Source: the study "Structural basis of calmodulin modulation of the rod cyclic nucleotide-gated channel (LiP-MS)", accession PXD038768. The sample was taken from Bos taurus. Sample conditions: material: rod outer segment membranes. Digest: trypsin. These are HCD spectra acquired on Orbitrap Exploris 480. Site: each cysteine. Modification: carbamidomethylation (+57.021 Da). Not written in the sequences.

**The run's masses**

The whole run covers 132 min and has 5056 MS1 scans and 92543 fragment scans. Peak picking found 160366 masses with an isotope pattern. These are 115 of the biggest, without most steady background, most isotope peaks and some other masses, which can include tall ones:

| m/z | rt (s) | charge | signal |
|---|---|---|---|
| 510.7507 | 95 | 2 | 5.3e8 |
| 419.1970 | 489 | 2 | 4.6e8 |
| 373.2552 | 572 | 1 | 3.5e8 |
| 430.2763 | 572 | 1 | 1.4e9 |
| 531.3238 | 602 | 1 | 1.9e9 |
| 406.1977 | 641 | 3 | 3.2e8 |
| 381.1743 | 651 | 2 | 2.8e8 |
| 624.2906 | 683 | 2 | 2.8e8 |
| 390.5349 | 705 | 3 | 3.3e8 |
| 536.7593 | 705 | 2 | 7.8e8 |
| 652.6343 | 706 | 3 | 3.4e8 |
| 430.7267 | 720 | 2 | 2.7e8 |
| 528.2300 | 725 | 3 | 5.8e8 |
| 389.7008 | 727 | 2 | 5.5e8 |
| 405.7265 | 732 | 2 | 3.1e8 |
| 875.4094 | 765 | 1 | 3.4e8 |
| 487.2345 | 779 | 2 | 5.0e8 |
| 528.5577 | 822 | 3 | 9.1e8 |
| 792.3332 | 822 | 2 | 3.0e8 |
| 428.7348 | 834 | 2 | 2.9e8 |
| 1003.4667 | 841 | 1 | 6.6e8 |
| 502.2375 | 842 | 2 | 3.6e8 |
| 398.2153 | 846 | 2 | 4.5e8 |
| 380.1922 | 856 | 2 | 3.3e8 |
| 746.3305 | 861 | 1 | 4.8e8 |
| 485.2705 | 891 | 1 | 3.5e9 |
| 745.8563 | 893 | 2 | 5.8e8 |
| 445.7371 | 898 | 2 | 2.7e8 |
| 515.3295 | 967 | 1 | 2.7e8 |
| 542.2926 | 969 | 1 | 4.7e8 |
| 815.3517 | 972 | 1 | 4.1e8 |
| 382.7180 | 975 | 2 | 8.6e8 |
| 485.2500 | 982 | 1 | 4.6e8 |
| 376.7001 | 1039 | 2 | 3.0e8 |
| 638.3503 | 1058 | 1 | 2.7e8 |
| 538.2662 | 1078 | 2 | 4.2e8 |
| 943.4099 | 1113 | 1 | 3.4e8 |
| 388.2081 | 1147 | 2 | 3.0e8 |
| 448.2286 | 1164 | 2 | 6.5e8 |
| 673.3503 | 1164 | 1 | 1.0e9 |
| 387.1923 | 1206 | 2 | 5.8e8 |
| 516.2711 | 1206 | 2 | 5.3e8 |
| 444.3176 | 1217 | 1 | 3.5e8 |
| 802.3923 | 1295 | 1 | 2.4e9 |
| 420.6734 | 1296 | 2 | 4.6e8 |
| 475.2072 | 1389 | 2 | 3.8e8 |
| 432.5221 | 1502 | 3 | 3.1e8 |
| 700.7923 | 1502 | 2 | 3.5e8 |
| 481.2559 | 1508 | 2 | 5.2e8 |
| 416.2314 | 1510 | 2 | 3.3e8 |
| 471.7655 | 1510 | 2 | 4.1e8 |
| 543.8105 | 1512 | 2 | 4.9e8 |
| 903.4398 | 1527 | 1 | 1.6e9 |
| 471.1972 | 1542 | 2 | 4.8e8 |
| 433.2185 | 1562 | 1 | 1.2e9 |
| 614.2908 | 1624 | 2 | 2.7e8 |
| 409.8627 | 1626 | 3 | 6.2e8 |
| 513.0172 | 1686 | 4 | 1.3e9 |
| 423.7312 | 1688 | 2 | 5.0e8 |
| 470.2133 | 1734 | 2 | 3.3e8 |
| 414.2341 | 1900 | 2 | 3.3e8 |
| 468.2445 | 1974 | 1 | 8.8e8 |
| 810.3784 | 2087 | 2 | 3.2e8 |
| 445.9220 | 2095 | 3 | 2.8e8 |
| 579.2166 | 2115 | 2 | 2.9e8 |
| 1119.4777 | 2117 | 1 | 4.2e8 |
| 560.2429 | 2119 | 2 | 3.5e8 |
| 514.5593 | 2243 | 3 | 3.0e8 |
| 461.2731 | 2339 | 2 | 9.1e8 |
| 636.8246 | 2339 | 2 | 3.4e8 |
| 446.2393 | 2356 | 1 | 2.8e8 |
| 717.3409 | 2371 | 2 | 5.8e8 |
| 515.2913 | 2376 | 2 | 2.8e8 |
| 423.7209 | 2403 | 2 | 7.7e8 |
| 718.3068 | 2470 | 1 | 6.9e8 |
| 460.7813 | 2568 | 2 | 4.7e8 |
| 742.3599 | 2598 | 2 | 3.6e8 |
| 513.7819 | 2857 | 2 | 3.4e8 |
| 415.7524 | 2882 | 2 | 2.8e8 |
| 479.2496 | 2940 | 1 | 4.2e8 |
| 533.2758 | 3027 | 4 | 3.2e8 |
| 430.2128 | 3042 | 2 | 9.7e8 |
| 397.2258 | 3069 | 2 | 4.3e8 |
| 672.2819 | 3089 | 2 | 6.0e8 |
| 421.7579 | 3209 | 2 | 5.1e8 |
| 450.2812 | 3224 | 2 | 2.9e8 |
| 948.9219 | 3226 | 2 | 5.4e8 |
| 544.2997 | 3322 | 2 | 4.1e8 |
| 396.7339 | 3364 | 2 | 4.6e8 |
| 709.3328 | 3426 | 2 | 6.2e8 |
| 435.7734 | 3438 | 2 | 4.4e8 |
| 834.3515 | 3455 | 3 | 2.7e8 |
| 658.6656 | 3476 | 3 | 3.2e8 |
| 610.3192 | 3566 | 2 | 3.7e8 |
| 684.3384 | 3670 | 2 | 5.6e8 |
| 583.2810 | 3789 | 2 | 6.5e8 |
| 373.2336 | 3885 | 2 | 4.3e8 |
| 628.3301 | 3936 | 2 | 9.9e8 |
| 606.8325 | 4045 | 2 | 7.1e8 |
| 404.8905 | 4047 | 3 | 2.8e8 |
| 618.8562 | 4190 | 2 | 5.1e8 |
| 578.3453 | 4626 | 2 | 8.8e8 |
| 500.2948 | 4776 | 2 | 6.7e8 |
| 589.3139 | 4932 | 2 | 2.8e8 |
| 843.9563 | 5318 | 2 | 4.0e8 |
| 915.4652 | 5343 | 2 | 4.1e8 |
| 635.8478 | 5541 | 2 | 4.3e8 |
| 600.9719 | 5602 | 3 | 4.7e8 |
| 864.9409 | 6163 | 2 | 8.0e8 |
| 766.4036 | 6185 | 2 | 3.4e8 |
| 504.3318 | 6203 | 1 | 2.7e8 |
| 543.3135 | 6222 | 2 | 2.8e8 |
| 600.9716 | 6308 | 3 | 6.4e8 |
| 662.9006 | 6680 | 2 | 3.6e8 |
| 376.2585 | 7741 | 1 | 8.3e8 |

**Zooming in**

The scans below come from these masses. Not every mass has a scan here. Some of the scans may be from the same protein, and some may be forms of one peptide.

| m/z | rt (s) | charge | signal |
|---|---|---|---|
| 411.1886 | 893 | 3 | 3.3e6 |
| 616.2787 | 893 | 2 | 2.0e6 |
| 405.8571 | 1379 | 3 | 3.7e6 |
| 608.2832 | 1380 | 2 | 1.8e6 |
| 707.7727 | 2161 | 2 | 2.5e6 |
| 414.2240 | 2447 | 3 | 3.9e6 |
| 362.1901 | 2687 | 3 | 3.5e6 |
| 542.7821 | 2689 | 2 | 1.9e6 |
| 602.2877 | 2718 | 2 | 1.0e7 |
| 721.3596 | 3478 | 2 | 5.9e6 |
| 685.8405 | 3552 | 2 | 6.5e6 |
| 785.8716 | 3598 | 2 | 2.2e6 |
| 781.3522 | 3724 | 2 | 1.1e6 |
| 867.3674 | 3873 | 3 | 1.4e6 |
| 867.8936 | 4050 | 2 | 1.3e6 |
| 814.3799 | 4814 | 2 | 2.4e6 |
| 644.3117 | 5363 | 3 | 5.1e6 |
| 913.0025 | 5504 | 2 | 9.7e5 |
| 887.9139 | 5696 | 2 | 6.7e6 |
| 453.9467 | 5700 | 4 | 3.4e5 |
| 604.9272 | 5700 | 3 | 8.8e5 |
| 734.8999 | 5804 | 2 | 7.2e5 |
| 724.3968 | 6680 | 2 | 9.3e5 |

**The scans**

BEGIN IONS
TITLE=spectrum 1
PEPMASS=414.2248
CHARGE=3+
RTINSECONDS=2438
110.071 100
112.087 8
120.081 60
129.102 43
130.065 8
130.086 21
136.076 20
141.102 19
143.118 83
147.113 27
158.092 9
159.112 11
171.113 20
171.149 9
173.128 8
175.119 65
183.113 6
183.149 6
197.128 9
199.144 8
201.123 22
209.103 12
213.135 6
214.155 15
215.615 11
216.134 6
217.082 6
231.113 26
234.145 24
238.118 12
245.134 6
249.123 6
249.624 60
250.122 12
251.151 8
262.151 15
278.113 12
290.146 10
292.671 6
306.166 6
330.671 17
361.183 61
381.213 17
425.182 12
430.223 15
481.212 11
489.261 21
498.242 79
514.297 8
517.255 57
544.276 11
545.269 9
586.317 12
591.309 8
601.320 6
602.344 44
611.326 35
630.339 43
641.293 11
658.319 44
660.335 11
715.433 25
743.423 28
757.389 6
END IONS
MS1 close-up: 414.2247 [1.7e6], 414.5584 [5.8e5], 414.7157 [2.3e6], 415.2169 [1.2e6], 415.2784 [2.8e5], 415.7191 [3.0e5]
Best candidate: RLCSILHADR - 99%
Explained peaks: 110.071 H immonium, 498.242 y4, 175.119 y1, 361.183 y3, 249.624 y4++, 517.255 b4, 602.344 a5, 630.339 b5, 611.326 y5, 743.423 b6, 715.433 a6, 201.123 int SI, 489.261 a4, 430.223 b3, 209.103 int HA, 215.615 b3++, 481.212 y4-NH3, 290.146 y2, 158.092 y1-NH3, 112.087 R-NH3 immonium, 251.151 int LH, 173.128 int SI-CO, 183.113 int SI-H2O, 306.166 y5++

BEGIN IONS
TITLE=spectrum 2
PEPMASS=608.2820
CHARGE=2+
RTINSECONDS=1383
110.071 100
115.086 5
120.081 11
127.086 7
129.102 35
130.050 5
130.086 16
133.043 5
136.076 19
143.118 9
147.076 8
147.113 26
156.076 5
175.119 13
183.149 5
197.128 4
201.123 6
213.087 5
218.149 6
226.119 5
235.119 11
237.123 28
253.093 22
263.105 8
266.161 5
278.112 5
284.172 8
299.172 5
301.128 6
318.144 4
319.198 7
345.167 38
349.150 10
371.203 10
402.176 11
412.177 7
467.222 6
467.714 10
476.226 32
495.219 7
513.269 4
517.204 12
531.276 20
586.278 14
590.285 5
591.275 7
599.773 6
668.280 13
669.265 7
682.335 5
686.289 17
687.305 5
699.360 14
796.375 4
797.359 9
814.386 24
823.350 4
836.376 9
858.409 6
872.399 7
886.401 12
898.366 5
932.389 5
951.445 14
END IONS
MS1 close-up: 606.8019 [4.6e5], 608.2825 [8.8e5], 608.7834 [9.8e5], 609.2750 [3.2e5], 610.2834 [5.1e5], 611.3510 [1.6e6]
Best candidate: TYHDIGMNHK - 99%
Explained peaks: 110.071 H immonium, 129.102 y1-H2O, 476.226 y8++, 237.123 a2, 147.113 y1, 814.386 y7, 253.093 int HD, 136.076 Y immonium, 130.086 y1-NH3, 951.445 y8, 699.360 y6, 586.278 y5, 517.204 b4, 402.176 b3, 467.714 y8-NH3++, 797.359 y7-NH3, 284.172 y2, 599.773 parent-NH3++, 467.222 y8-H2O++, 301.128 int YH, 682.335 y6-NH3, 266.161 y2-H2O, 932.389 b8, 687.305 b6, 796.375 y7-H2O

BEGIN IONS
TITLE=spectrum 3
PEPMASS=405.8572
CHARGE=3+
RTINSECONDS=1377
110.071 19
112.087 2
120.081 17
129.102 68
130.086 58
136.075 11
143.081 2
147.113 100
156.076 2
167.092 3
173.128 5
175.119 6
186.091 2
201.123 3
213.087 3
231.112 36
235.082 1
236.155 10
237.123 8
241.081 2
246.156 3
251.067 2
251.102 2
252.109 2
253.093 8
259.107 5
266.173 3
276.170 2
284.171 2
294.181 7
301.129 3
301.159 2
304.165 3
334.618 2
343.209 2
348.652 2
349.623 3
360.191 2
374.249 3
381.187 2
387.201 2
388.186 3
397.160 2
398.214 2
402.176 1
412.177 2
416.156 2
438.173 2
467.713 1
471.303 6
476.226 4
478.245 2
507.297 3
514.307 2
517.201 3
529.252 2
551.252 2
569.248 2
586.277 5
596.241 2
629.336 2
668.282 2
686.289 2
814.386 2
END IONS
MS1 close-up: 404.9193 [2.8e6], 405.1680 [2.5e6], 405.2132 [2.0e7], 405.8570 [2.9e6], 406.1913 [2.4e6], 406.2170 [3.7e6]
Same neutral mass as scan 2, in a different charge state and at about the same time. Recurring here: that scan's b3, b4, y1, y2, y5, y7 and y8++.
Best candidate: TYHDIGMNHK - 99%
Explained peaks: 147.113 y1, 129.102 y1-H2O, 130.086 y1-NH3, 110.071 H immonium, 136.075 Y immonium, 253.093 int HD, 237.123 a2, 586.277 y5, 259.107 b4++, 476.226 y8++, 301.129 int YH, 517.201 b4, 252.109 int NH, 416.156 int YHD, 284.171 y2, 398.214 y3, 814.386 y7, 381.187 y3-NH3, 529.252 y4, 569.248 y5-NH3, 467.713 y8-NH3++, 402.176 b3

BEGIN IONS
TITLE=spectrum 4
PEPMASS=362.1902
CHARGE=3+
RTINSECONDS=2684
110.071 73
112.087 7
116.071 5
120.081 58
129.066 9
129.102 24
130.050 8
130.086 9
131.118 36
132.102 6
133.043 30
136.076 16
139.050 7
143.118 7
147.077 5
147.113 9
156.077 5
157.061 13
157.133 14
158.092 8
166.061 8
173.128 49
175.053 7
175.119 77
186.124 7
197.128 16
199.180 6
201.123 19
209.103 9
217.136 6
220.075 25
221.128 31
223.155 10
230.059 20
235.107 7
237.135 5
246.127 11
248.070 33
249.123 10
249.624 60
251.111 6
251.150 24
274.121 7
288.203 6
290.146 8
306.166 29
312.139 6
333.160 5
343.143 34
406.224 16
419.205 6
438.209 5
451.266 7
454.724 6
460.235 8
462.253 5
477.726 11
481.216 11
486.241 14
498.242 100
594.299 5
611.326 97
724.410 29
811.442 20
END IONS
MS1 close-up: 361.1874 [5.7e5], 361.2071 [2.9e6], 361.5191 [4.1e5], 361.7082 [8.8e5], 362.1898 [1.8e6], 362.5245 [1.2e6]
Relative to scan 1, this peptide measures about 156.10 Da lighter. The peaks in common include that scan's y1, y2, y4, y4++, y5 and y5++. Shifted by that mass: scan 1's b3 to 274.121 (b2 here).
Best candidate: LCSILHADR - 99%
Explained peaks: 498.242 y4, 611.326 y5, 175.119 y1, 110.071 H immonium, 249.624 y4++, 173.128 int SI-CO, 343.143 b3-H2O, 248.070 int CS, 133.043 C(cam) immonium, 724.410 y6, 306.166 y5++, 220.075 int CS-CO, 251.150 int LH, 811.442 y7, 230.059 int CS-H2O, 201.123 int SI, 406.224 y7++, 486.241 y8++, 477.726 y8-NH3++, 481.216 y4-NH3, 246.127 a2, 223.155 int LH-CO, 209.103 int HA, 158.092 y1-NH3, 290.146 y2, 451.266 int SILH, 112.087 R-NH3 immonium, 274.121 b2, 333.160 a3, 594.299 y5-NH3

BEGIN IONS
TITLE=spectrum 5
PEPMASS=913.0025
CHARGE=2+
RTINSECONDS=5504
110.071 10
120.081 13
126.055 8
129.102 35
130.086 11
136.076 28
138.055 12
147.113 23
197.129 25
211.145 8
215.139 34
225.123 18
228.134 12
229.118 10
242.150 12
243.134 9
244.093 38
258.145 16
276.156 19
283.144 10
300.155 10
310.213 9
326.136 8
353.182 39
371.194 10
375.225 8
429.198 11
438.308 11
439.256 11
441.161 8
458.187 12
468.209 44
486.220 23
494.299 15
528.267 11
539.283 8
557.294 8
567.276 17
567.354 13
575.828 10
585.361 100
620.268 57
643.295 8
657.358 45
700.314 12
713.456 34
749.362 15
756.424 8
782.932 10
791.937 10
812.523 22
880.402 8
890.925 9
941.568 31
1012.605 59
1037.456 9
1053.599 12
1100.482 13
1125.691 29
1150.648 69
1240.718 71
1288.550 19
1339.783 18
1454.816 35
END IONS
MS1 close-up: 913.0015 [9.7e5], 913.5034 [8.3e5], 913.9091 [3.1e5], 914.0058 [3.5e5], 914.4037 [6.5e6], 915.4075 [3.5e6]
Best candidate: ELQDVDLAEVKPLVEK - 99%
Explained peaks: 585.361 y5, 1240.718 y11, 1012.605 y9, 468.209 b4-H2O, 353.182 b3-H2O, 244.093 int QD, 1454.816 y13, 129.102 y1-H2O, 215.139 a2, 713.456 y6, 941.568 y8, 1125.691 y10, 486.220 b4, 147.113 y1, 812.523 y7, 276.156 y2, 225.123 b2-H2O, 1339.783 y12, 567.276 b5-H2O, 258.145 y2-H2O, 567.354 y5-H2O, 700.314 b6, 458.187 int QDVD, 242.150 int LQ, 439.256 int PLVE, 429.198 int DLAE, 130.086 y1-NH3, 438.308 int VKPL, 371.194 b3, 782.932 y14-H2O++, 300.155 int DLA, 229.118 int DL, 791.937 y14++, 243.134 b2, 310.213 int PLV, 211.145 int PL, 375.225 y3

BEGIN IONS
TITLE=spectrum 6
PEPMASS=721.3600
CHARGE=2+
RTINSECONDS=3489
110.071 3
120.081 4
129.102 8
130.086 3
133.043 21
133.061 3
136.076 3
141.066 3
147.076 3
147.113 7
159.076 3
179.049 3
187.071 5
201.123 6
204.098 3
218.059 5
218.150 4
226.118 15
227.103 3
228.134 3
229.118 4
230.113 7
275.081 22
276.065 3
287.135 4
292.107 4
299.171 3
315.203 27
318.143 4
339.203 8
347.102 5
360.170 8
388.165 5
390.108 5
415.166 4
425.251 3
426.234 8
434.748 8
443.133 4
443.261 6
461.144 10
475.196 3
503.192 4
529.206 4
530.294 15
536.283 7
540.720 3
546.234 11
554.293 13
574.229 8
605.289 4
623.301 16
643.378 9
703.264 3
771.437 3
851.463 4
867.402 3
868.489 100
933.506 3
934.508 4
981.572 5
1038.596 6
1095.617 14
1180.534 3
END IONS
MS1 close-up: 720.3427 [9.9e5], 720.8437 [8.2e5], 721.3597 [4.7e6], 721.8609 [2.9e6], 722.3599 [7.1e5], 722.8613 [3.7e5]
Best candidate: ADCGGLPQISQPAK - 99%
Explained peaks: 868.489 y8, 315.203 y3, 275.081 int CGG, 133.043 C(cam) immonium, 530.294 y5, 226.118 int PQ, 1095.617 y11, 554.293 int PQISQ, 546.234 a6, 461.144 b5, 643.378 y6, 339.203 int LPQ, 426.234 y4-NH3, 129.102 y1-H2O, 574.229 b6, 434.748 y8++, 147.113 y1, 1038.596 y10, 443.261 y4, 201.123 y2-NH3, 218.059 int CG, 388.165 int CGGL, 347.102 b3, 187.071 b2, 390.108 int DCGG, 981.572 y9, 218.150 y2, 443.133 b5-H2O, 851.463 y8-NH3, 425.251 y4-H2O, 276.065 int DC, 771.437 y7, 159.076 a2, 228.134 int GGL, 130.086 y1-NH3

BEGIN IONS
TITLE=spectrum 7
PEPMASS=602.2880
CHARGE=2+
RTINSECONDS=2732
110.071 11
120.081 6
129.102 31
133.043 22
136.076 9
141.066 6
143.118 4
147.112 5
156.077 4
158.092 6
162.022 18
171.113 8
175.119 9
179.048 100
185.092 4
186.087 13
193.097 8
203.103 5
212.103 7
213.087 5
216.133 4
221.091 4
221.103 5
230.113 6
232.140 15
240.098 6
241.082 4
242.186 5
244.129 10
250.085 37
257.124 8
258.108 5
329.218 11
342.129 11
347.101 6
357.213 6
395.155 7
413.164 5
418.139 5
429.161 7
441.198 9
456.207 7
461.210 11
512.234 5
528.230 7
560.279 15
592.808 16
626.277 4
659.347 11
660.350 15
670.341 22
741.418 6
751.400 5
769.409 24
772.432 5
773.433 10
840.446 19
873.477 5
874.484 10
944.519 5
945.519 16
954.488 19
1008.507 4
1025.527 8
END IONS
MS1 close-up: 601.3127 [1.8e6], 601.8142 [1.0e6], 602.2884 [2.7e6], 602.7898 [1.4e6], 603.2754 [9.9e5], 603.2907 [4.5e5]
Best candidate: KLSPEDVANAC - 99%
Explained peaks: 179.048 y1, 250.085 y2, 769.409 b7, 670.341 b6, 133.043 C(cam) immonium, 954.488 b9, 840.446 b8, 329.218 b3, 342.129 int PED, 441.198 int PEDV, 257.124 int ANA, 1025.527 b10, 429.161 int SPED, 347.101 y3-NH3, 741.418 a7, 242.186 b2, 512.234 int PEDVA, 751.400 b7-H2O, 418.139 y4-NH3, 626.277 int PEDVAN, 1008.507 b10-NH3

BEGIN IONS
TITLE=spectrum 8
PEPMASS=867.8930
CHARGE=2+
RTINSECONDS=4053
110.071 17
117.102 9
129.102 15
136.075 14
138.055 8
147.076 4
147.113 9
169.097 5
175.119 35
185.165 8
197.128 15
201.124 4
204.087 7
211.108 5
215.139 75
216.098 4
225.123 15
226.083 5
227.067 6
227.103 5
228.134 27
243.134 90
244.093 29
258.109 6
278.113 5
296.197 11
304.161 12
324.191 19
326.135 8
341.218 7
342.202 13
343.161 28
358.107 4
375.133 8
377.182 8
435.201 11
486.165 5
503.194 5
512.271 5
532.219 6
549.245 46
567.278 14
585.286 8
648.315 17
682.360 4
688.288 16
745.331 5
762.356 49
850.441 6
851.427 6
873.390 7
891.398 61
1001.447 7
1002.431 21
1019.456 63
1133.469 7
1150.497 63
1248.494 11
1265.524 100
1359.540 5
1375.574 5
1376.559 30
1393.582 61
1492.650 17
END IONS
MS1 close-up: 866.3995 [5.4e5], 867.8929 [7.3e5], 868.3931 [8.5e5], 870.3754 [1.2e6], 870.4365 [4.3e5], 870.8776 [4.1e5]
Best candidate: ELVQDMQENVNMER - 99%
Explained peaks: 1265.524 y10, 243.134 b2, 215.139 a2, 1019.456 y8, 1150.497 y9, 891.398 y7, 1393.582 y11, 762.356 y6, 549.245 y4, 175.119 y1, 1376.559 y11-NH3, 244.093 int QD, 343.161 int VQD, 228.134 int VQ, 1002.431 y8-NH3, 324.191 b3-H2O, 648.315 y5, 1492.650 y12, 688.288 y11-H2O++, 225.123 b2-H2O, 567.278 b5-H2O, 342.202 b3, 304.161 y2, 435.201 y3, 1248.494 y10-NH3, 585.286 b5, 375.133 int QDM, 1133.469 y9-NH3, 341.218 int LVQ, 873.390 y7-H2O, 1001.447 y8-H2O, 532.219 y4-NH3, 258.109 int QE, 1375.574 y11-H2O, 745.331 y6-NH3, 503.194 int QDMQ, 216.098 int QD-CO

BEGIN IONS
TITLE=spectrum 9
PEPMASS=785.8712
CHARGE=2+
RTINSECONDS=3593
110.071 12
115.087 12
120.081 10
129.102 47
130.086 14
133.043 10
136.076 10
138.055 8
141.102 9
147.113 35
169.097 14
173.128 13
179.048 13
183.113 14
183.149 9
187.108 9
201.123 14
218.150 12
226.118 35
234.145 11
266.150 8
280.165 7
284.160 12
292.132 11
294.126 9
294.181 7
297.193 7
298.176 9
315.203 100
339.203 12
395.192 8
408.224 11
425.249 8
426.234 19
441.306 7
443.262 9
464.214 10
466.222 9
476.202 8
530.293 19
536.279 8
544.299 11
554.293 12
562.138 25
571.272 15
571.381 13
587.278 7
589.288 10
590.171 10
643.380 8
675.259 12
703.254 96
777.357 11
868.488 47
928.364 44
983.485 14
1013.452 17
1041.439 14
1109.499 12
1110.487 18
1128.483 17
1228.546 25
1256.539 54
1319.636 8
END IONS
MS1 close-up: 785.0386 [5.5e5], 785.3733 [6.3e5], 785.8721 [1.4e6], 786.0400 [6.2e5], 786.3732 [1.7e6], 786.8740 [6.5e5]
Relative to scan 6, the neutral mass is about 129.02 Da heavier. Shared peaks include that scan's y1, y2, y3, y4, y5, y6 and y8. Shifted by that mass: that scan's b5 to 590.171 (b6 here), b6 to 703.254 (b7 here).
Best candidate: M[Oxidation]AD[Dehydrated]CGGLPQISQPAK - 85% or other - 15%
Explained peaks: 315.203 y3, 703.254 b7, 1256.539 b12, 129.102 y1-H2O, 868.488 y8, 928.364 b9, 147.113 y1, 226.118 int PQ, 1228.546 a12, 530.293 y5, 426.234 y4-NH3, 1128.483 b11, 169.097 int PA, 201.123 y2-NH3, 130.086 y1-NH3, 218.150 y2, 554.293 int PQISQ, 339.203 int LPQ, 675.259 a7, 777.357 parent-NH3++, 133.043 C(cam) immonium, 590.171 b6, 141.102 int PA-CO, 298.176 y3-NH3, 443.262 y4, 425.249 y4-H2O, 643.380 y6, 297.193 y3-H2O

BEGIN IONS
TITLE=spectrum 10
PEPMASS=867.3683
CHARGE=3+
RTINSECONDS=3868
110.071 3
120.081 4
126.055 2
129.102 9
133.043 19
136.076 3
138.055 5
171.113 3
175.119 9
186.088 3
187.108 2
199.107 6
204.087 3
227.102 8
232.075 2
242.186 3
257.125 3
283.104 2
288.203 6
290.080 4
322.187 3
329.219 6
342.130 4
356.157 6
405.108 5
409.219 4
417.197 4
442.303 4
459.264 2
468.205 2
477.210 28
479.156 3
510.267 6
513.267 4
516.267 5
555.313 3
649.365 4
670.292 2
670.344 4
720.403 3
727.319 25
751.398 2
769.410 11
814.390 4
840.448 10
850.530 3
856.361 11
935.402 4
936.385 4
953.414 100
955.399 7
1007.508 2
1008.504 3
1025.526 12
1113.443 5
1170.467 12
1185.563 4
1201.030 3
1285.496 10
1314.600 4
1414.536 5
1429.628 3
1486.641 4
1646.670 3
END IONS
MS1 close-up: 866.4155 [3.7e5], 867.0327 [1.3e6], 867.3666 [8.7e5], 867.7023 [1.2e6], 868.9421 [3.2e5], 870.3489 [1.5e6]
Best candidate: KLSPEDVANACEDGCPEGCTSFR picked at isotope +1 - 99%
Explained peaks: 953.414 y8, 477.210 y8++, 727.319 y6, 133.043 C(cam) immonium, 1025.526 b10, 1170.467 y10, 856.361 y7, 769.410 b7, 1285.496 y11, 840.448 b8, 175.119 y1, 227.102 int PE, 510.267 y4, 329.219 b3, 199.107 int PE-CO, 1414.536 y12, 1113.443 y9, 405.108 int CED, 1185.563 b11, 409.219 y3, 290.080 int CE, 513.267 b10++, 936.385 y8-NH3, 935.402 y8-H2O, 670.344 b6, 342.130 int PED, 1486.641 b14, 120.081 F immonium, 1314.600 b12, 322.187 y2, 171.113 int VA, 1646.670 b15, 555.313 b5, 242.186 b2, 186.088 int AN, 1008.504 b10-NH3, 1429.628 b13, 257.125 int ANA, 670.292 y5, 232.075 int AC, 751.398 b7-H2O, 1007.508 b10-H2O, 468.205 y8-H2O++

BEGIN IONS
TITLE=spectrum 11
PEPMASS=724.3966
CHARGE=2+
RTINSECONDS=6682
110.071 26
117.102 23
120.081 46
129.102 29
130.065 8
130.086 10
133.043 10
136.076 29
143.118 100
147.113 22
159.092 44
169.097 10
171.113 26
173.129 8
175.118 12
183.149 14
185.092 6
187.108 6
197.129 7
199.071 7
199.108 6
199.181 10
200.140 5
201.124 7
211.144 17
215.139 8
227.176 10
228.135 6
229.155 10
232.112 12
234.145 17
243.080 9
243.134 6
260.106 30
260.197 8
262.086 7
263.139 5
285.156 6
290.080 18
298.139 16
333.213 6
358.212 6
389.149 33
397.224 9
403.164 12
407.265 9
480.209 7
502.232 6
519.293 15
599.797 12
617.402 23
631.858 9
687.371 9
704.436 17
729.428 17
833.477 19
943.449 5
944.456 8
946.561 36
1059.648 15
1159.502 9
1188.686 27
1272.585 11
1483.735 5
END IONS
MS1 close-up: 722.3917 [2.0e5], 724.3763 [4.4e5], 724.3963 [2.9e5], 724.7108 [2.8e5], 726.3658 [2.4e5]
Best candidate: VCEIIESPLFLK - 99%
Explained peaks: 120.081 F immonium, 946.561 y8, 389.149 b3, 260.106 b2, 129.102 y1-H2O, 1188.686 y10, 617.402 y5, 147.113 y1, 833.477 y7, 704.436 y6, 1059.648 y9, 232.112 a2, 403.164 int CEI, 130.086 y1-NH3, 133.043 C(cam) immonium, 407.265 y3, 260.197 y2, 358.212 int PLF, 502.232 b4

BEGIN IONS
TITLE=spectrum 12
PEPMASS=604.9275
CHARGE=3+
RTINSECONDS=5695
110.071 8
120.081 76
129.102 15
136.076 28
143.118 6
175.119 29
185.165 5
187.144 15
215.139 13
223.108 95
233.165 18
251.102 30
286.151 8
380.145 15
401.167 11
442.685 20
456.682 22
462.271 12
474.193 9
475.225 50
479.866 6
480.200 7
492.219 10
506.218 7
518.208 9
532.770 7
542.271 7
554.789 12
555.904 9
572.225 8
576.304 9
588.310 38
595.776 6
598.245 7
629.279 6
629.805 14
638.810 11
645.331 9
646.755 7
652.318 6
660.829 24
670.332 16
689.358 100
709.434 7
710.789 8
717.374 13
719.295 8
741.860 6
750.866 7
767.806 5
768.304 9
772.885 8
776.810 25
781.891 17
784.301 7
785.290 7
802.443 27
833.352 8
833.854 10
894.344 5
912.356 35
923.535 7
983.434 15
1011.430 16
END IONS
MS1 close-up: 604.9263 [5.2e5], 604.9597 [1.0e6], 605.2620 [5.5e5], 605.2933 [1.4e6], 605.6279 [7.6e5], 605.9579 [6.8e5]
Best candidate: FLDQNPGFADQYFGR and a calcium ion in place of two protons (+37.947 Da), position not fixed by the fragments - 90%
Explained peaks: 120.081 F immonium, 175.119 y1, 136.076 Y immonium, 776.810 y13++, 233.165 a2, 670.332 y5, 833.854 y14++ iso1, 768.304 y13-NH3++, 518.208 y13+++, 555.904 y14+++, 833.352 y14++, 719.295 y12++, 710.789 y12-NH3++, 480.200 y12+++ iso1, 646.755 y11-NH3++, 542.271 y4, 598.245 y10++, 479.866 y12+++, 894.344 y7, 767.806 y13-H2O++

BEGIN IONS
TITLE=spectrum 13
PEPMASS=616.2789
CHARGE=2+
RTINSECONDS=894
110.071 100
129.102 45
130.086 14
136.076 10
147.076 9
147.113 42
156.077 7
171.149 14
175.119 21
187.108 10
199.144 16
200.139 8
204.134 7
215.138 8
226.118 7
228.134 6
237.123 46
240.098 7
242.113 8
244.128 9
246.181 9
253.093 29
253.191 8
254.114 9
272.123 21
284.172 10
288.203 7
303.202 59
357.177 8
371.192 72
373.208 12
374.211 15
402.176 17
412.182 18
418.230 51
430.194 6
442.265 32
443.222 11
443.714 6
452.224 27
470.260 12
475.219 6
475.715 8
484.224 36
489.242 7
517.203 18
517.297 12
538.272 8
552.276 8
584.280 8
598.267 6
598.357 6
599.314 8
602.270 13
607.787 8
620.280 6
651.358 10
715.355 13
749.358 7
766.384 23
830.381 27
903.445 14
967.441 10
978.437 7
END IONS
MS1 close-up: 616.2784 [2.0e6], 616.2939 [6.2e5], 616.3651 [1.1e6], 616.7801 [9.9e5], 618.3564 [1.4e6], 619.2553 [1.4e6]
Relative to scan 3, this peptide measures about 15.99 Da heavier. Shared peaks include that scan's b3, b4, y1 and y2. Moved by the same mass, divided by the ion's charge: that scan's y5 to 602.270, y7 to 830.381, y8++ to 484.224.
Best candidate: TYHDIGM[Oxidation]NHK - 99%
Explained peaks: 110.071 H immonium, 237.123 a2, 129.102 y1-H2O, 147.113 y1, 484.224 y8++, 830.381 y7, 452.224 y8-CH4SO++, 766.384 y7-CH4SO, 517.203 b4, 402.176 b3, 130.086 y1-NH3, 903.445 y8-CH4SO, 715.355 y6, 602.270 y5, 967.441 y8, 651.358 y6-CH4SO, 136.076 Y immonium, 284.172 y2, 538.272 y5-CH4SO, 475.715 y8-NH3++, 584.280 parent-CH4SO++, 475.219 y8-H2O++

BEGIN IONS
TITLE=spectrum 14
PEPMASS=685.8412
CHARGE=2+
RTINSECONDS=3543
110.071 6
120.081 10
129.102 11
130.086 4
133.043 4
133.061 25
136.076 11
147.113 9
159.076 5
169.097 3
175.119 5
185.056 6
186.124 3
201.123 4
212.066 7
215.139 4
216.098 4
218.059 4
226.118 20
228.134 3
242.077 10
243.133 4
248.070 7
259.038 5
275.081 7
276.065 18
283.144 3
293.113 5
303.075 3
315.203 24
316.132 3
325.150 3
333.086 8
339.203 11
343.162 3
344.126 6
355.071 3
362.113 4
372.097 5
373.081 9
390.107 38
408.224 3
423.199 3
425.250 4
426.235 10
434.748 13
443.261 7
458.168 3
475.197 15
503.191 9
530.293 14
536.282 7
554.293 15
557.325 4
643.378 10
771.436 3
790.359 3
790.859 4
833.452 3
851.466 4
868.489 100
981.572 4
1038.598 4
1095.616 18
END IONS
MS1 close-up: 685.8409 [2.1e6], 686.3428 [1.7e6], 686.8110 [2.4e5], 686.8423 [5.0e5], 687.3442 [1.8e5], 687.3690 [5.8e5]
Relative to scan 6, the neutral mass is about 71.04 Da lighter. Recurring here: scan 6's y5, y6, y7, y8, y8++, y9, y10 and y11. Shifted by that mass: scan 6's b3 to 276.065 (b2 here), b5 to 390.107 (b4 here), b6 to 503.191 (b5 here).
Best candidate: DCGGLPQISQPAK - 99%
Explained peaks: 868.489 y8, 390.107 b4, 315.203 y3, 226.118 int PQ, 276.065 b2, 1095.616 y11, 475.197 a5, 554.293 int PQISQ, 530.293 y5, 434.748 y8++, 129.102 y1-H2O, 339.203 int LPQ, 643.378 y6, 426.235 y4-NH3, 147.113 y1, 503.191 b5, 333.086 b3, 275.081 int CGG, 248.070 a2, 443.261 y4, 372.097 b4-H2O, 130.086 y1-NH3, 133.043 C(cam) immonium, 1038.598 y10, 362.113 a4, 425.250 y4-H2O, 218.059 int CG, 981.572 y9, 201.123 y2-NH3, 851.466 y8-NH3, 216.098 int SQ, 771.436 y7, 169.097 int PA, 228.134 int GGL

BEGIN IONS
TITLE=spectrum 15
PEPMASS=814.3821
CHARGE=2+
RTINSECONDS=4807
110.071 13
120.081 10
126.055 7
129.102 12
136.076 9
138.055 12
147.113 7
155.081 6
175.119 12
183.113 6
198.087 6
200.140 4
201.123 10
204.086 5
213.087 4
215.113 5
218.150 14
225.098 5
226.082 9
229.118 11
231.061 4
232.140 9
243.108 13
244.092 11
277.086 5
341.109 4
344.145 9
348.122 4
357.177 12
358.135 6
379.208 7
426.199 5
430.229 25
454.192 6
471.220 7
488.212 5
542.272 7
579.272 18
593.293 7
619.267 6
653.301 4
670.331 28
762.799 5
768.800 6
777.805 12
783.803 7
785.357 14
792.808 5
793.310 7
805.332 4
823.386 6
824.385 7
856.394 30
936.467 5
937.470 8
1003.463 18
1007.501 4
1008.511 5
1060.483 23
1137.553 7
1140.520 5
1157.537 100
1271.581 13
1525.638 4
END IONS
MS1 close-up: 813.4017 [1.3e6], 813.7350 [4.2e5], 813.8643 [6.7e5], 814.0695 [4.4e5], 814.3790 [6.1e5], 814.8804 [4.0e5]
Compared with scan 12, the neutral mass is about 185.01 Da lighter. Recurring here: that scan's y1, y4 and y5.
Best candidate: LDQNPGFADQYFGR - 99%
Explained peaks: 1157.537 y10, 856.394 y7, 670.331 y5, 1060.483 y9, 1003.463 y8, 579.272 y10++, 785.357 y6, 1271.581 y11, 243.108 int QN, 357.177 b3, 175.119 y1, 229.118 b2, 244.092 int DQ, 120.081 F immonium, 201.123 a2, 136.076 Y immonium, 232.140 y2, 471.220 b4, 379.208 y3, 542.272 y4, 358.135 int DQN, 155.081 int PG, 454.192 b4-NH3, 488.212 int PGFAD, 1140.520 y10-NH3, 215.113 y2-NH3, 653.301 y5-NH3

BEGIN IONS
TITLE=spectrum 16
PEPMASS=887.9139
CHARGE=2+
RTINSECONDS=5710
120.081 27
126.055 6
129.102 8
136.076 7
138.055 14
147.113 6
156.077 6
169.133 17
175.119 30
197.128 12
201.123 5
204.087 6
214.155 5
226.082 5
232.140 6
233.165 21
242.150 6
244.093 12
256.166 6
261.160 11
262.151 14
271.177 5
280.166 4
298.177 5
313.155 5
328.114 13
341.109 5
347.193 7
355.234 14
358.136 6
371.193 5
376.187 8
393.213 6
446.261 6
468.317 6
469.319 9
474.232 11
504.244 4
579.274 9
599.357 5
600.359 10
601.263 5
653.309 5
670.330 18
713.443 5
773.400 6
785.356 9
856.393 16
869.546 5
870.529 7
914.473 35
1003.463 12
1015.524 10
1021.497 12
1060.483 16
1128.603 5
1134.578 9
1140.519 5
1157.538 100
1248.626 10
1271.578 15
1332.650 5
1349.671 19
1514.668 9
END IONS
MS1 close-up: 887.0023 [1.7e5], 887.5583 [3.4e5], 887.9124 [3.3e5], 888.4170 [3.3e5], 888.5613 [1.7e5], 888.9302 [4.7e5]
Relative to scan 12, the neutral mass is about 37.95 Da lighter. The peaks in common include scan 12's y1 and y5. Shifted by that mass, divided by the ion's charge: scan 12's y7 to 856.393, y10++ to 579.274.
Best candidate: FLDQNPGFADQYFGR - 99%
Explained peaks: 1157.538 y10, 175.119 y1, 120.081 F immonium, 233.165 a2, 670.330 y5, 1060.483 y9, 856.393 y7, 1271.578 y11, 1003.463 y8, 244.093 int DQ, 261.160 b2, 579.274 y10++, 785.356 y6, 1514.668 y13, 376.187 b3, 136.076 Y immonium, 232.140 y2, 358.136 int DQN, 1140.519 y10-NH3, 601.263 b5-NH3, 653.309 y5-NH3, 504.244 b4
Likely also present: QLEAGM[Oxidation]LTPPFVPDSR, 2+, precursor 887.45. Ions: 242.150 b2, 262.151 y2, 371.193 b3, 474.232 y4, 914.473 y8, 1015.524 y9, 1128.603 y10

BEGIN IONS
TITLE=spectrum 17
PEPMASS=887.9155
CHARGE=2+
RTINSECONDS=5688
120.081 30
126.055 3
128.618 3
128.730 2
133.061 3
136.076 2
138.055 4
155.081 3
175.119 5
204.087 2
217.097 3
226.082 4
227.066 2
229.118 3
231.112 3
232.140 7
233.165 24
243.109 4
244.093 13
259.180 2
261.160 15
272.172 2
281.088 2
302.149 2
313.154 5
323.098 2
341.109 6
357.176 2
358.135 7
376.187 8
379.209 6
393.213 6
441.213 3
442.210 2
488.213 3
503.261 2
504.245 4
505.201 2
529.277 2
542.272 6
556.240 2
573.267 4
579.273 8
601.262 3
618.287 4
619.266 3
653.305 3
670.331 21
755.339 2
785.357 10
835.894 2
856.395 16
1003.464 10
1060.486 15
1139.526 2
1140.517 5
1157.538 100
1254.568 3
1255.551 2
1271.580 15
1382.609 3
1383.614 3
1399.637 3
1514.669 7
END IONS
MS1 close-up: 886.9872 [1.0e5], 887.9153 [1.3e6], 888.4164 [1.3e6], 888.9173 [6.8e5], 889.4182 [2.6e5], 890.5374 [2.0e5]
Same precursor as scan 16 and at about the same time. The peaks in common include that scan's y6, y7, y8, y9, y10, y10++, y11 and y13.
Best candidate: FLDQNPGFADQYFGR - 99%
Explained peaks: 1157.538 y10, 120.081 F immonium, 233.165 a2, 670.331 y5, 856.395 y7, 1271.580 y11, 1060.486 y9, 261.160 b2, 244.093 int DQ, 785.357 y6, 1003.464 y8, 579.273 y10++, 376.187 b3, 232.140 y2, 358.135 int DQN, 1514.669 y13, 379.209 y3, 542.272 y4, 175.119 y1, 1140.517 y10-NH3, 243.109 int QN, 504.245 b4, 618.287 b5, 1399.637 y12, 601.262 b5-NH3, 488.213 int PGFAD, 653.305 y5-NH3, 1383.614 y12-NH3 iso1, 155.081 int PG, 1382.609 y12-NH3, 229.118 int LD, 357.176 int LDQ, 1139.526 y10-H2O, 136.076 Y immonium, 302.149 int PGF, 755.339 b7-NH3

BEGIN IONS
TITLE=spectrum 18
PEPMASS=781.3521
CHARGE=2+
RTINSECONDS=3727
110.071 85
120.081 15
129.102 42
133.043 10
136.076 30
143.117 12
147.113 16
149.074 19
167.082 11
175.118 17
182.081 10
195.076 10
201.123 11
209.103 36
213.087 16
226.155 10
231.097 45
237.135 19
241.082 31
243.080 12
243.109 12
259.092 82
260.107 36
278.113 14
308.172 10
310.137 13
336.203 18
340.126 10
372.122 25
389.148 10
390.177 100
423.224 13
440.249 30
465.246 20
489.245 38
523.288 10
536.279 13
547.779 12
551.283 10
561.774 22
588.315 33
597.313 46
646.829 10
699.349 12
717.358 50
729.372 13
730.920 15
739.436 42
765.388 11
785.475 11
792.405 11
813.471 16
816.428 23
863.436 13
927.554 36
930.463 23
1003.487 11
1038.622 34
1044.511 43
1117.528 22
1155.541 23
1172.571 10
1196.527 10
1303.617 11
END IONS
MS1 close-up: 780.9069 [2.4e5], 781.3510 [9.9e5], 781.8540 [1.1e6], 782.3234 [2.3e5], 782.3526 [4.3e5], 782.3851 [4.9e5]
Best candidate: EEMQNNVEVVHAY - 99%
Explained peaks: 390.177 y3, 110.071 H immonium, 259.092 b2, 717.358 y6, 231.097 a2, 1044.511 y9, 489.245 y4, 260.107 int MQ, 209.103 int HA, 588.315 y5, 241.082 b2-H2O, 136.076 Y immonium, 372.122 b3-H2O, 930.463 y8, 1155.541 y10-NH3, 816.428 y7, 465.246 int EVVH, 237.135 int VH, 336.203 int VVH, 243.109 int QN, 699.349 y6-H2O, 1303.617 y11, 389.148 int EMQ, 1172.571 y10, 182.081 y1, 308.172 int VHA

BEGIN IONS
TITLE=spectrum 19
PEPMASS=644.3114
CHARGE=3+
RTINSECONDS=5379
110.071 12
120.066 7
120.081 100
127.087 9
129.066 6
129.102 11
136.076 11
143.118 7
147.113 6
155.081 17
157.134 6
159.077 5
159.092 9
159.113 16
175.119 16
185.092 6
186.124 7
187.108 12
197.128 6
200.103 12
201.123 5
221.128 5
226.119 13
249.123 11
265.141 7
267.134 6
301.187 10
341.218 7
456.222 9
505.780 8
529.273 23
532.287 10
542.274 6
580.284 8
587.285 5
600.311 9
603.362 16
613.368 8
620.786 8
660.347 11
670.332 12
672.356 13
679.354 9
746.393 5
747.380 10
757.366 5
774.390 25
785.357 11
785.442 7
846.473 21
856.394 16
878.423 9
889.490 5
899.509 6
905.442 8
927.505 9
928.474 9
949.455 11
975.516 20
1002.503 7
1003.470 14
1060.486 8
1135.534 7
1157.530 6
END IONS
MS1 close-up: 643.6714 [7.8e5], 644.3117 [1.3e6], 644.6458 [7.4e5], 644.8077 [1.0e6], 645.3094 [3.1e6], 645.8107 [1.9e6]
Compared with scan 17, the neutral mass is about 156.10 Da heavier. The peaks in common include that scan's y1, y4, y5, y6, y7, y8, y9 and y10. Moved by the same mass: that scan's b3 to 532.287 (b4 here), b4 to 660.347 (b5 here), b5 to 774.390 (b6 here).
Best candidate: RFLDQNPGFADQYFGR - 99%
Explained peaks: 120.081 F immonium, 774.390 b6, 155.081 int PG, 856.394 y7, 175.119 y1, 1003.470 y8, 670.332 y5, 785.357 y6, 136.076 Y immonium, 660.347 b5, 532.287 b4, 127.087 int PG-CO, 456.222 b8-NH3++, 1060.486 y9, 542.274 y4, 1157.530 y10, 746.393 a6, 757.366 b6-NH3

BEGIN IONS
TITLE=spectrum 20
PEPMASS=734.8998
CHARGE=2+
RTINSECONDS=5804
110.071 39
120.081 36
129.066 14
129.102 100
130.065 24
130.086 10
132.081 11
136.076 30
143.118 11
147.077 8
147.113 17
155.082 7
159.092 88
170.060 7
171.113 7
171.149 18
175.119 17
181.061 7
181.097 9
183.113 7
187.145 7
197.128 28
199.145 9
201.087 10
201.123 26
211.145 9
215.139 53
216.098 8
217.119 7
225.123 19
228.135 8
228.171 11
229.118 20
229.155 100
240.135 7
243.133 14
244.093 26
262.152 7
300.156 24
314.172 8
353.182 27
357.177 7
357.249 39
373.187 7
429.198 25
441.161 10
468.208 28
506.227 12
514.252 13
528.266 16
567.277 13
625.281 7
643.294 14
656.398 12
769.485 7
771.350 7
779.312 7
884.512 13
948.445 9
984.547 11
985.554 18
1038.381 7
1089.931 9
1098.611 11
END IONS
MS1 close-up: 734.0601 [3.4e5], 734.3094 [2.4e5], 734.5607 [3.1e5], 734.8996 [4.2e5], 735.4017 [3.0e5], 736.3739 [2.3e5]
Relative to scan 5, this peptide measures about 356.21 Da lighter. Recurring here: scan 5's b2. Shifted by that mass: scan 5's y5 to 229.155 (y2 here), y6 to 357.249 (y3 here), y9 to 656.398 (y6 here), y10 to 769.485 (y7 here), y11 to 884.512 (y8 here).
Best candidate: ELQDVDLAEVKPL - 99%
Explained peaks: 229.155 y2, 215.139 a2, 357.249 y3, 468.208 b4-H2O, 353.182 b3-H2O, 429.198 int DLAE, 300.156 int DLA, 225.123 b2-H2O, 243.133 b2, 567.277 b5-H2O, 884.512 y8, 656.398 y6, 1098.611 y10, 211.145 y2-H2O, 314.172 int LAE, 769.485 y7, 357.177 int LQD

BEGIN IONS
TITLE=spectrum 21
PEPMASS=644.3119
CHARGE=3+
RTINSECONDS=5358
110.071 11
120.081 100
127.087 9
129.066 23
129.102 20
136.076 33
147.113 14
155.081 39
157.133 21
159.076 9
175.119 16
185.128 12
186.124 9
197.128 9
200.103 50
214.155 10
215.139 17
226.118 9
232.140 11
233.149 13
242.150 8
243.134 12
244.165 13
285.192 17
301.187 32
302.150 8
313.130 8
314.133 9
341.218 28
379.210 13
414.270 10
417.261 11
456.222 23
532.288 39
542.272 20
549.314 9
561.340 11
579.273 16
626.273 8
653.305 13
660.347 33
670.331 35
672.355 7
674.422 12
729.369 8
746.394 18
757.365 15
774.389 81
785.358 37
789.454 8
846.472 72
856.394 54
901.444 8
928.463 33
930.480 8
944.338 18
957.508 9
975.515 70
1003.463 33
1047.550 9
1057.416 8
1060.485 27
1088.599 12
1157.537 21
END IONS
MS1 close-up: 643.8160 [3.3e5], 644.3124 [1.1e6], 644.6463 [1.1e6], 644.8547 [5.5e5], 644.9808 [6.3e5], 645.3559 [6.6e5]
The same precursor as scan 19 and at about the same time. The peaks in common include that scan's y1, y4, y5, y6, y7, y8, y9 and y10.
Best candidate: RFLDQNPGFADQYFGR - 99%
Explained peaks: 120.081 F immonium, 774.389 b6, 856.394 y7, 532.288 b4, 155.081 int PG, 785.358 y6, 670.331 y5, 1003.463 y8, 136.076 Y immonium, 928.463 b8, 660.347 b5, 1060.485 y9, 456.222 b8-NH3++, 1157.537 y10, 542.272 y4, 746.394 a6, 175.119 y1, 579.273 y10++, 757.365 b6-NH3, 379.210 y3, 653.305 y5-NH3, 417.261 b3, 232.140 y2, 127.087 int PG-CO, 302.150 int PGF

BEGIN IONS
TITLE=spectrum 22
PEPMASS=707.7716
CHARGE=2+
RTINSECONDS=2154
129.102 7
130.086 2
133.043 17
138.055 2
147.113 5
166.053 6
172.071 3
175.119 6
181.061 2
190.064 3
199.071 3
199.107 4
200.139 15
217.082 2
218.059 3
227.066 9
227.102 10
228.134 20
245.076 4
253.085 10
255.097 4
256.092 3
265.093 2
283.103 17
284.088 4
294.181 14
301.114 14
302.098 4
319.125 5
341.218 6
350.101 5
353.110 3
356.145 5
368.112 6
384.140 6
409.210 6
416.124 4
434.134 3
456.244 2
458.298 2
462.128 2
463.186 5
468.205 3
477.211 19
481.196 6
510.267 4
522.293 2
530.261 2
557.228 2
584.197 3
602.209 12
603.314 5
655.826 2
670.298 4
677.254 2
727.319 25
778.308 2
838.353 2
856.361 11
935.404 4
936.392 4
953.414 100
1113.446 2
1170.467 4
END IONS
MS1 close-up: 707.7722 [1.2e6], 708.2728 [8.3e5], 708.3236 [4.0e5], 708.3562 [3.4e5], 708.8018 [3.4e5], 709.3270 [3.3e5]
Best candidate: EDGCPEGCTSFR - 99%
Explained peaks: 953.414 y8, 727.319 y6, 477.211 y8++, 133.043 C(cam) immonium, 856.361 y7, 227.102 int PE, 227.066 b2-H2O, 175.119 y1, 245.076 b2, 1170.467 y10, 935.404 y8-H2O, 936.392 y8-NH3, 284.088 b3-H2O, 199.107 int PE-CO, 670.298 y5, 510.267 y4, 302.098 b3, 434.134 a4, 468.205 y8-H2O++, 190.064 int GC-CO, 218.059 int GC, 557.228 y9++, 462.128 b4, 1113.446 y9, 838.353 y7-H2O, 217.082 a2

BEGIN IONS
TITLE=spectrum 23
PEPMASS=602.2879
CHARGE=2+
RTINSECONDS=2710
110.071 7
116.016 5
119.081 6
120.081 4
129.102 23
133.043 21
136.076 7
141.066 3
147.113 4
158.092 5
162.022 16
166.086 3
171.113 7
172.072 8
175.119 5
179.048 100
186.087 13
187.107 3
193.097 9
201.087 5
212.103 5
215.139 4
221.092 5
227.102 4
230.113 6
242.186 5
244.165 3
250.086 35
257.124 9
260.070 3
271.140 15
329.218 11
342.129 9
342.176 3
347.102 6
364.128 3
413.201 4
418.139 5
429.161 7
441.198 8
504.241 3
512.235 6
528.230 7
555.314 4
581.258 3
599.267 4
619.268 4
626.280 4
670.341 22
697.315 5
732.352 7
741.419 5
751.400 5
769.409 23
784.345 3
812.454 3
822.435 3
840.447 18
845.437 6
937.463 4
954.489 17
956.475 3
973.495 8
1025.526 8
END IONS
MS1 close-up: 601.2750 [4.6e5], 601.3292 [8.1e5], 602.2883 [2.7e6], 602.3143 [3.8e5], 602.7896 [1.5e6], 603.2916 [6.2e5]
Same precursor as scan 7 and at about the same time. Recurring here: that scan's b3, b6, b7, b8, b9, b10, y1 and y2.
Best candidate: KLSPEDVANAC - 99%
Explained peaks: 179.048 y1, 250.086 y2, 769.409 b7, 670.341 b6, 133.043 C(cam) immonium, 840.447 b8, 954.489 b9, 186.087 int AN, 329.218 b3, 342.129 int PED, 257.124 int ANA, 441.198 int PEDV, 1025.526 b10, 171.113 int VA, 429.161 int SPED, 347.102 y3-NH3, 512.235 int PEDVA, 242.186 b2, 158.092 int AN-CO, 418.139 y4-NH3, 751.400 b7-H2O, 741.419 a7, 626.280 int PEDVAN, 555.314 b5, 227.102 int PE, 937.463 b9-NH3, 364.128 y3, 812.454 a8, 822.435 b8-H2O

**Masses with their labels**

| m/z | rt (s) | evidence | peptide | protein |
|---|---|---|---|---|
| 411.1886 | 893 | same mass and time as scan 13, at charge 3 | TYHDIGM[Oxidation]NHK | NDRG1 |
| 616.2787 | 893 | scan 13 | TYHDIGM[Oxidation]NHK | NDRG1 |
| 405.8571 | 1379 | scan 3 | TYHDIGMNHK | NDRG1 |
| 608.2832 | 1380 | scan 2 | TYHDIGMNHK | NDRG1 |
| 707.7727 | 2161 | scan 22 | EDGCPEGCTSFR | PDE6B |
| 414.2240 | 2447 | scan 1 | RLCSILHADR | PDE6B |
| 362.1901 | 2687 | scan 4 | LCSILHADR | PDE6B |
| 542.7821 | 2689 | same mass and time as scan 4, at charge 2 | LCSILHADR | PDE6B |
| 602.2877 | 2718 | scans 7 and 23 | KLSPEDVANAC | PDE6B |
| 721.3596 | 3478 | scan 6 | ADCGGLPQISQPAK | NDRG1 |
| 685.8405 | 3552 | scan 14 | DCGGLPQISQPAK | NDRG1 |
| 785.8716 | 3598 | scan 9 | M[Oxidation]AD[Dehydrated]CGGLPQISQPAK | NDRG1 |
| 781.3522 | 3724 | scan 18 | EEMQNNVEVVHAY | NDRG1 |
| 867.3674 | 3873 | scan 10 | KLSPEDVANACEDGCPEGCTSFR picked at isotope +1 | PDE6B |
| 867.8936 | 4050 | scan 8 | ELVQDMQENVNMER | PDE6B |
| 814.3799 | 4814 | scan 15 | LDQNPGFADQYFGR | PDE6B |
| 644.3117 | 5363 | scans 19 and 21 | RFLDQNPGFADQYFGR | PDE6B |
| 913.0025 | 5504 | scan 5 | ELQDVDLAEVKPLVEK | NDRG1 |
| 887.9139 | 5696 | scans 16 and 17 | FLDQNPGFADQYFGR | PDE6B |
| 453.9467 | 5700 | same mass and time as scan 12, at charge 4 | FLDQNPGFADQYFGR with a calcium ion in place of two protons (+37.947 Da); the site is not settled | PDE6B |
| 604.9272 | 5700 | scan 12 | FLDQNPGFADQYFGR with a calcium ion in place of two protons (+37.947 Da); the site is not settled | PDE6B |
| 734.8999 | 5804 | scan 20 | ELQDVDLAEVKPL | NDRG1 |
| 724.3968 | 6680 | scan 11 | VCEIIESPLFLK | COPS6 |

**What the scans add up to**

- Scans 1, 4, 7, 8, 10, 12, 15, 16, 17, 19, 21, 22 and 23: 9 peptides of Rod cGMP-specific 3',5'-cyclic phosphodiesterase subunit beta (PDE6B, P23439). These scans cover residues 10-48, 61-74 and 82-91 of its 853 residues.
- Scans 2, 3, 5, 6, 9, 13, 14, 18 and 20: 7 peptides of Protein NDRG1 (NDRG1, Q3SYX0). These scans cover residues 4-19, 61-70, 199-211 and 286-300 of its 384 residues.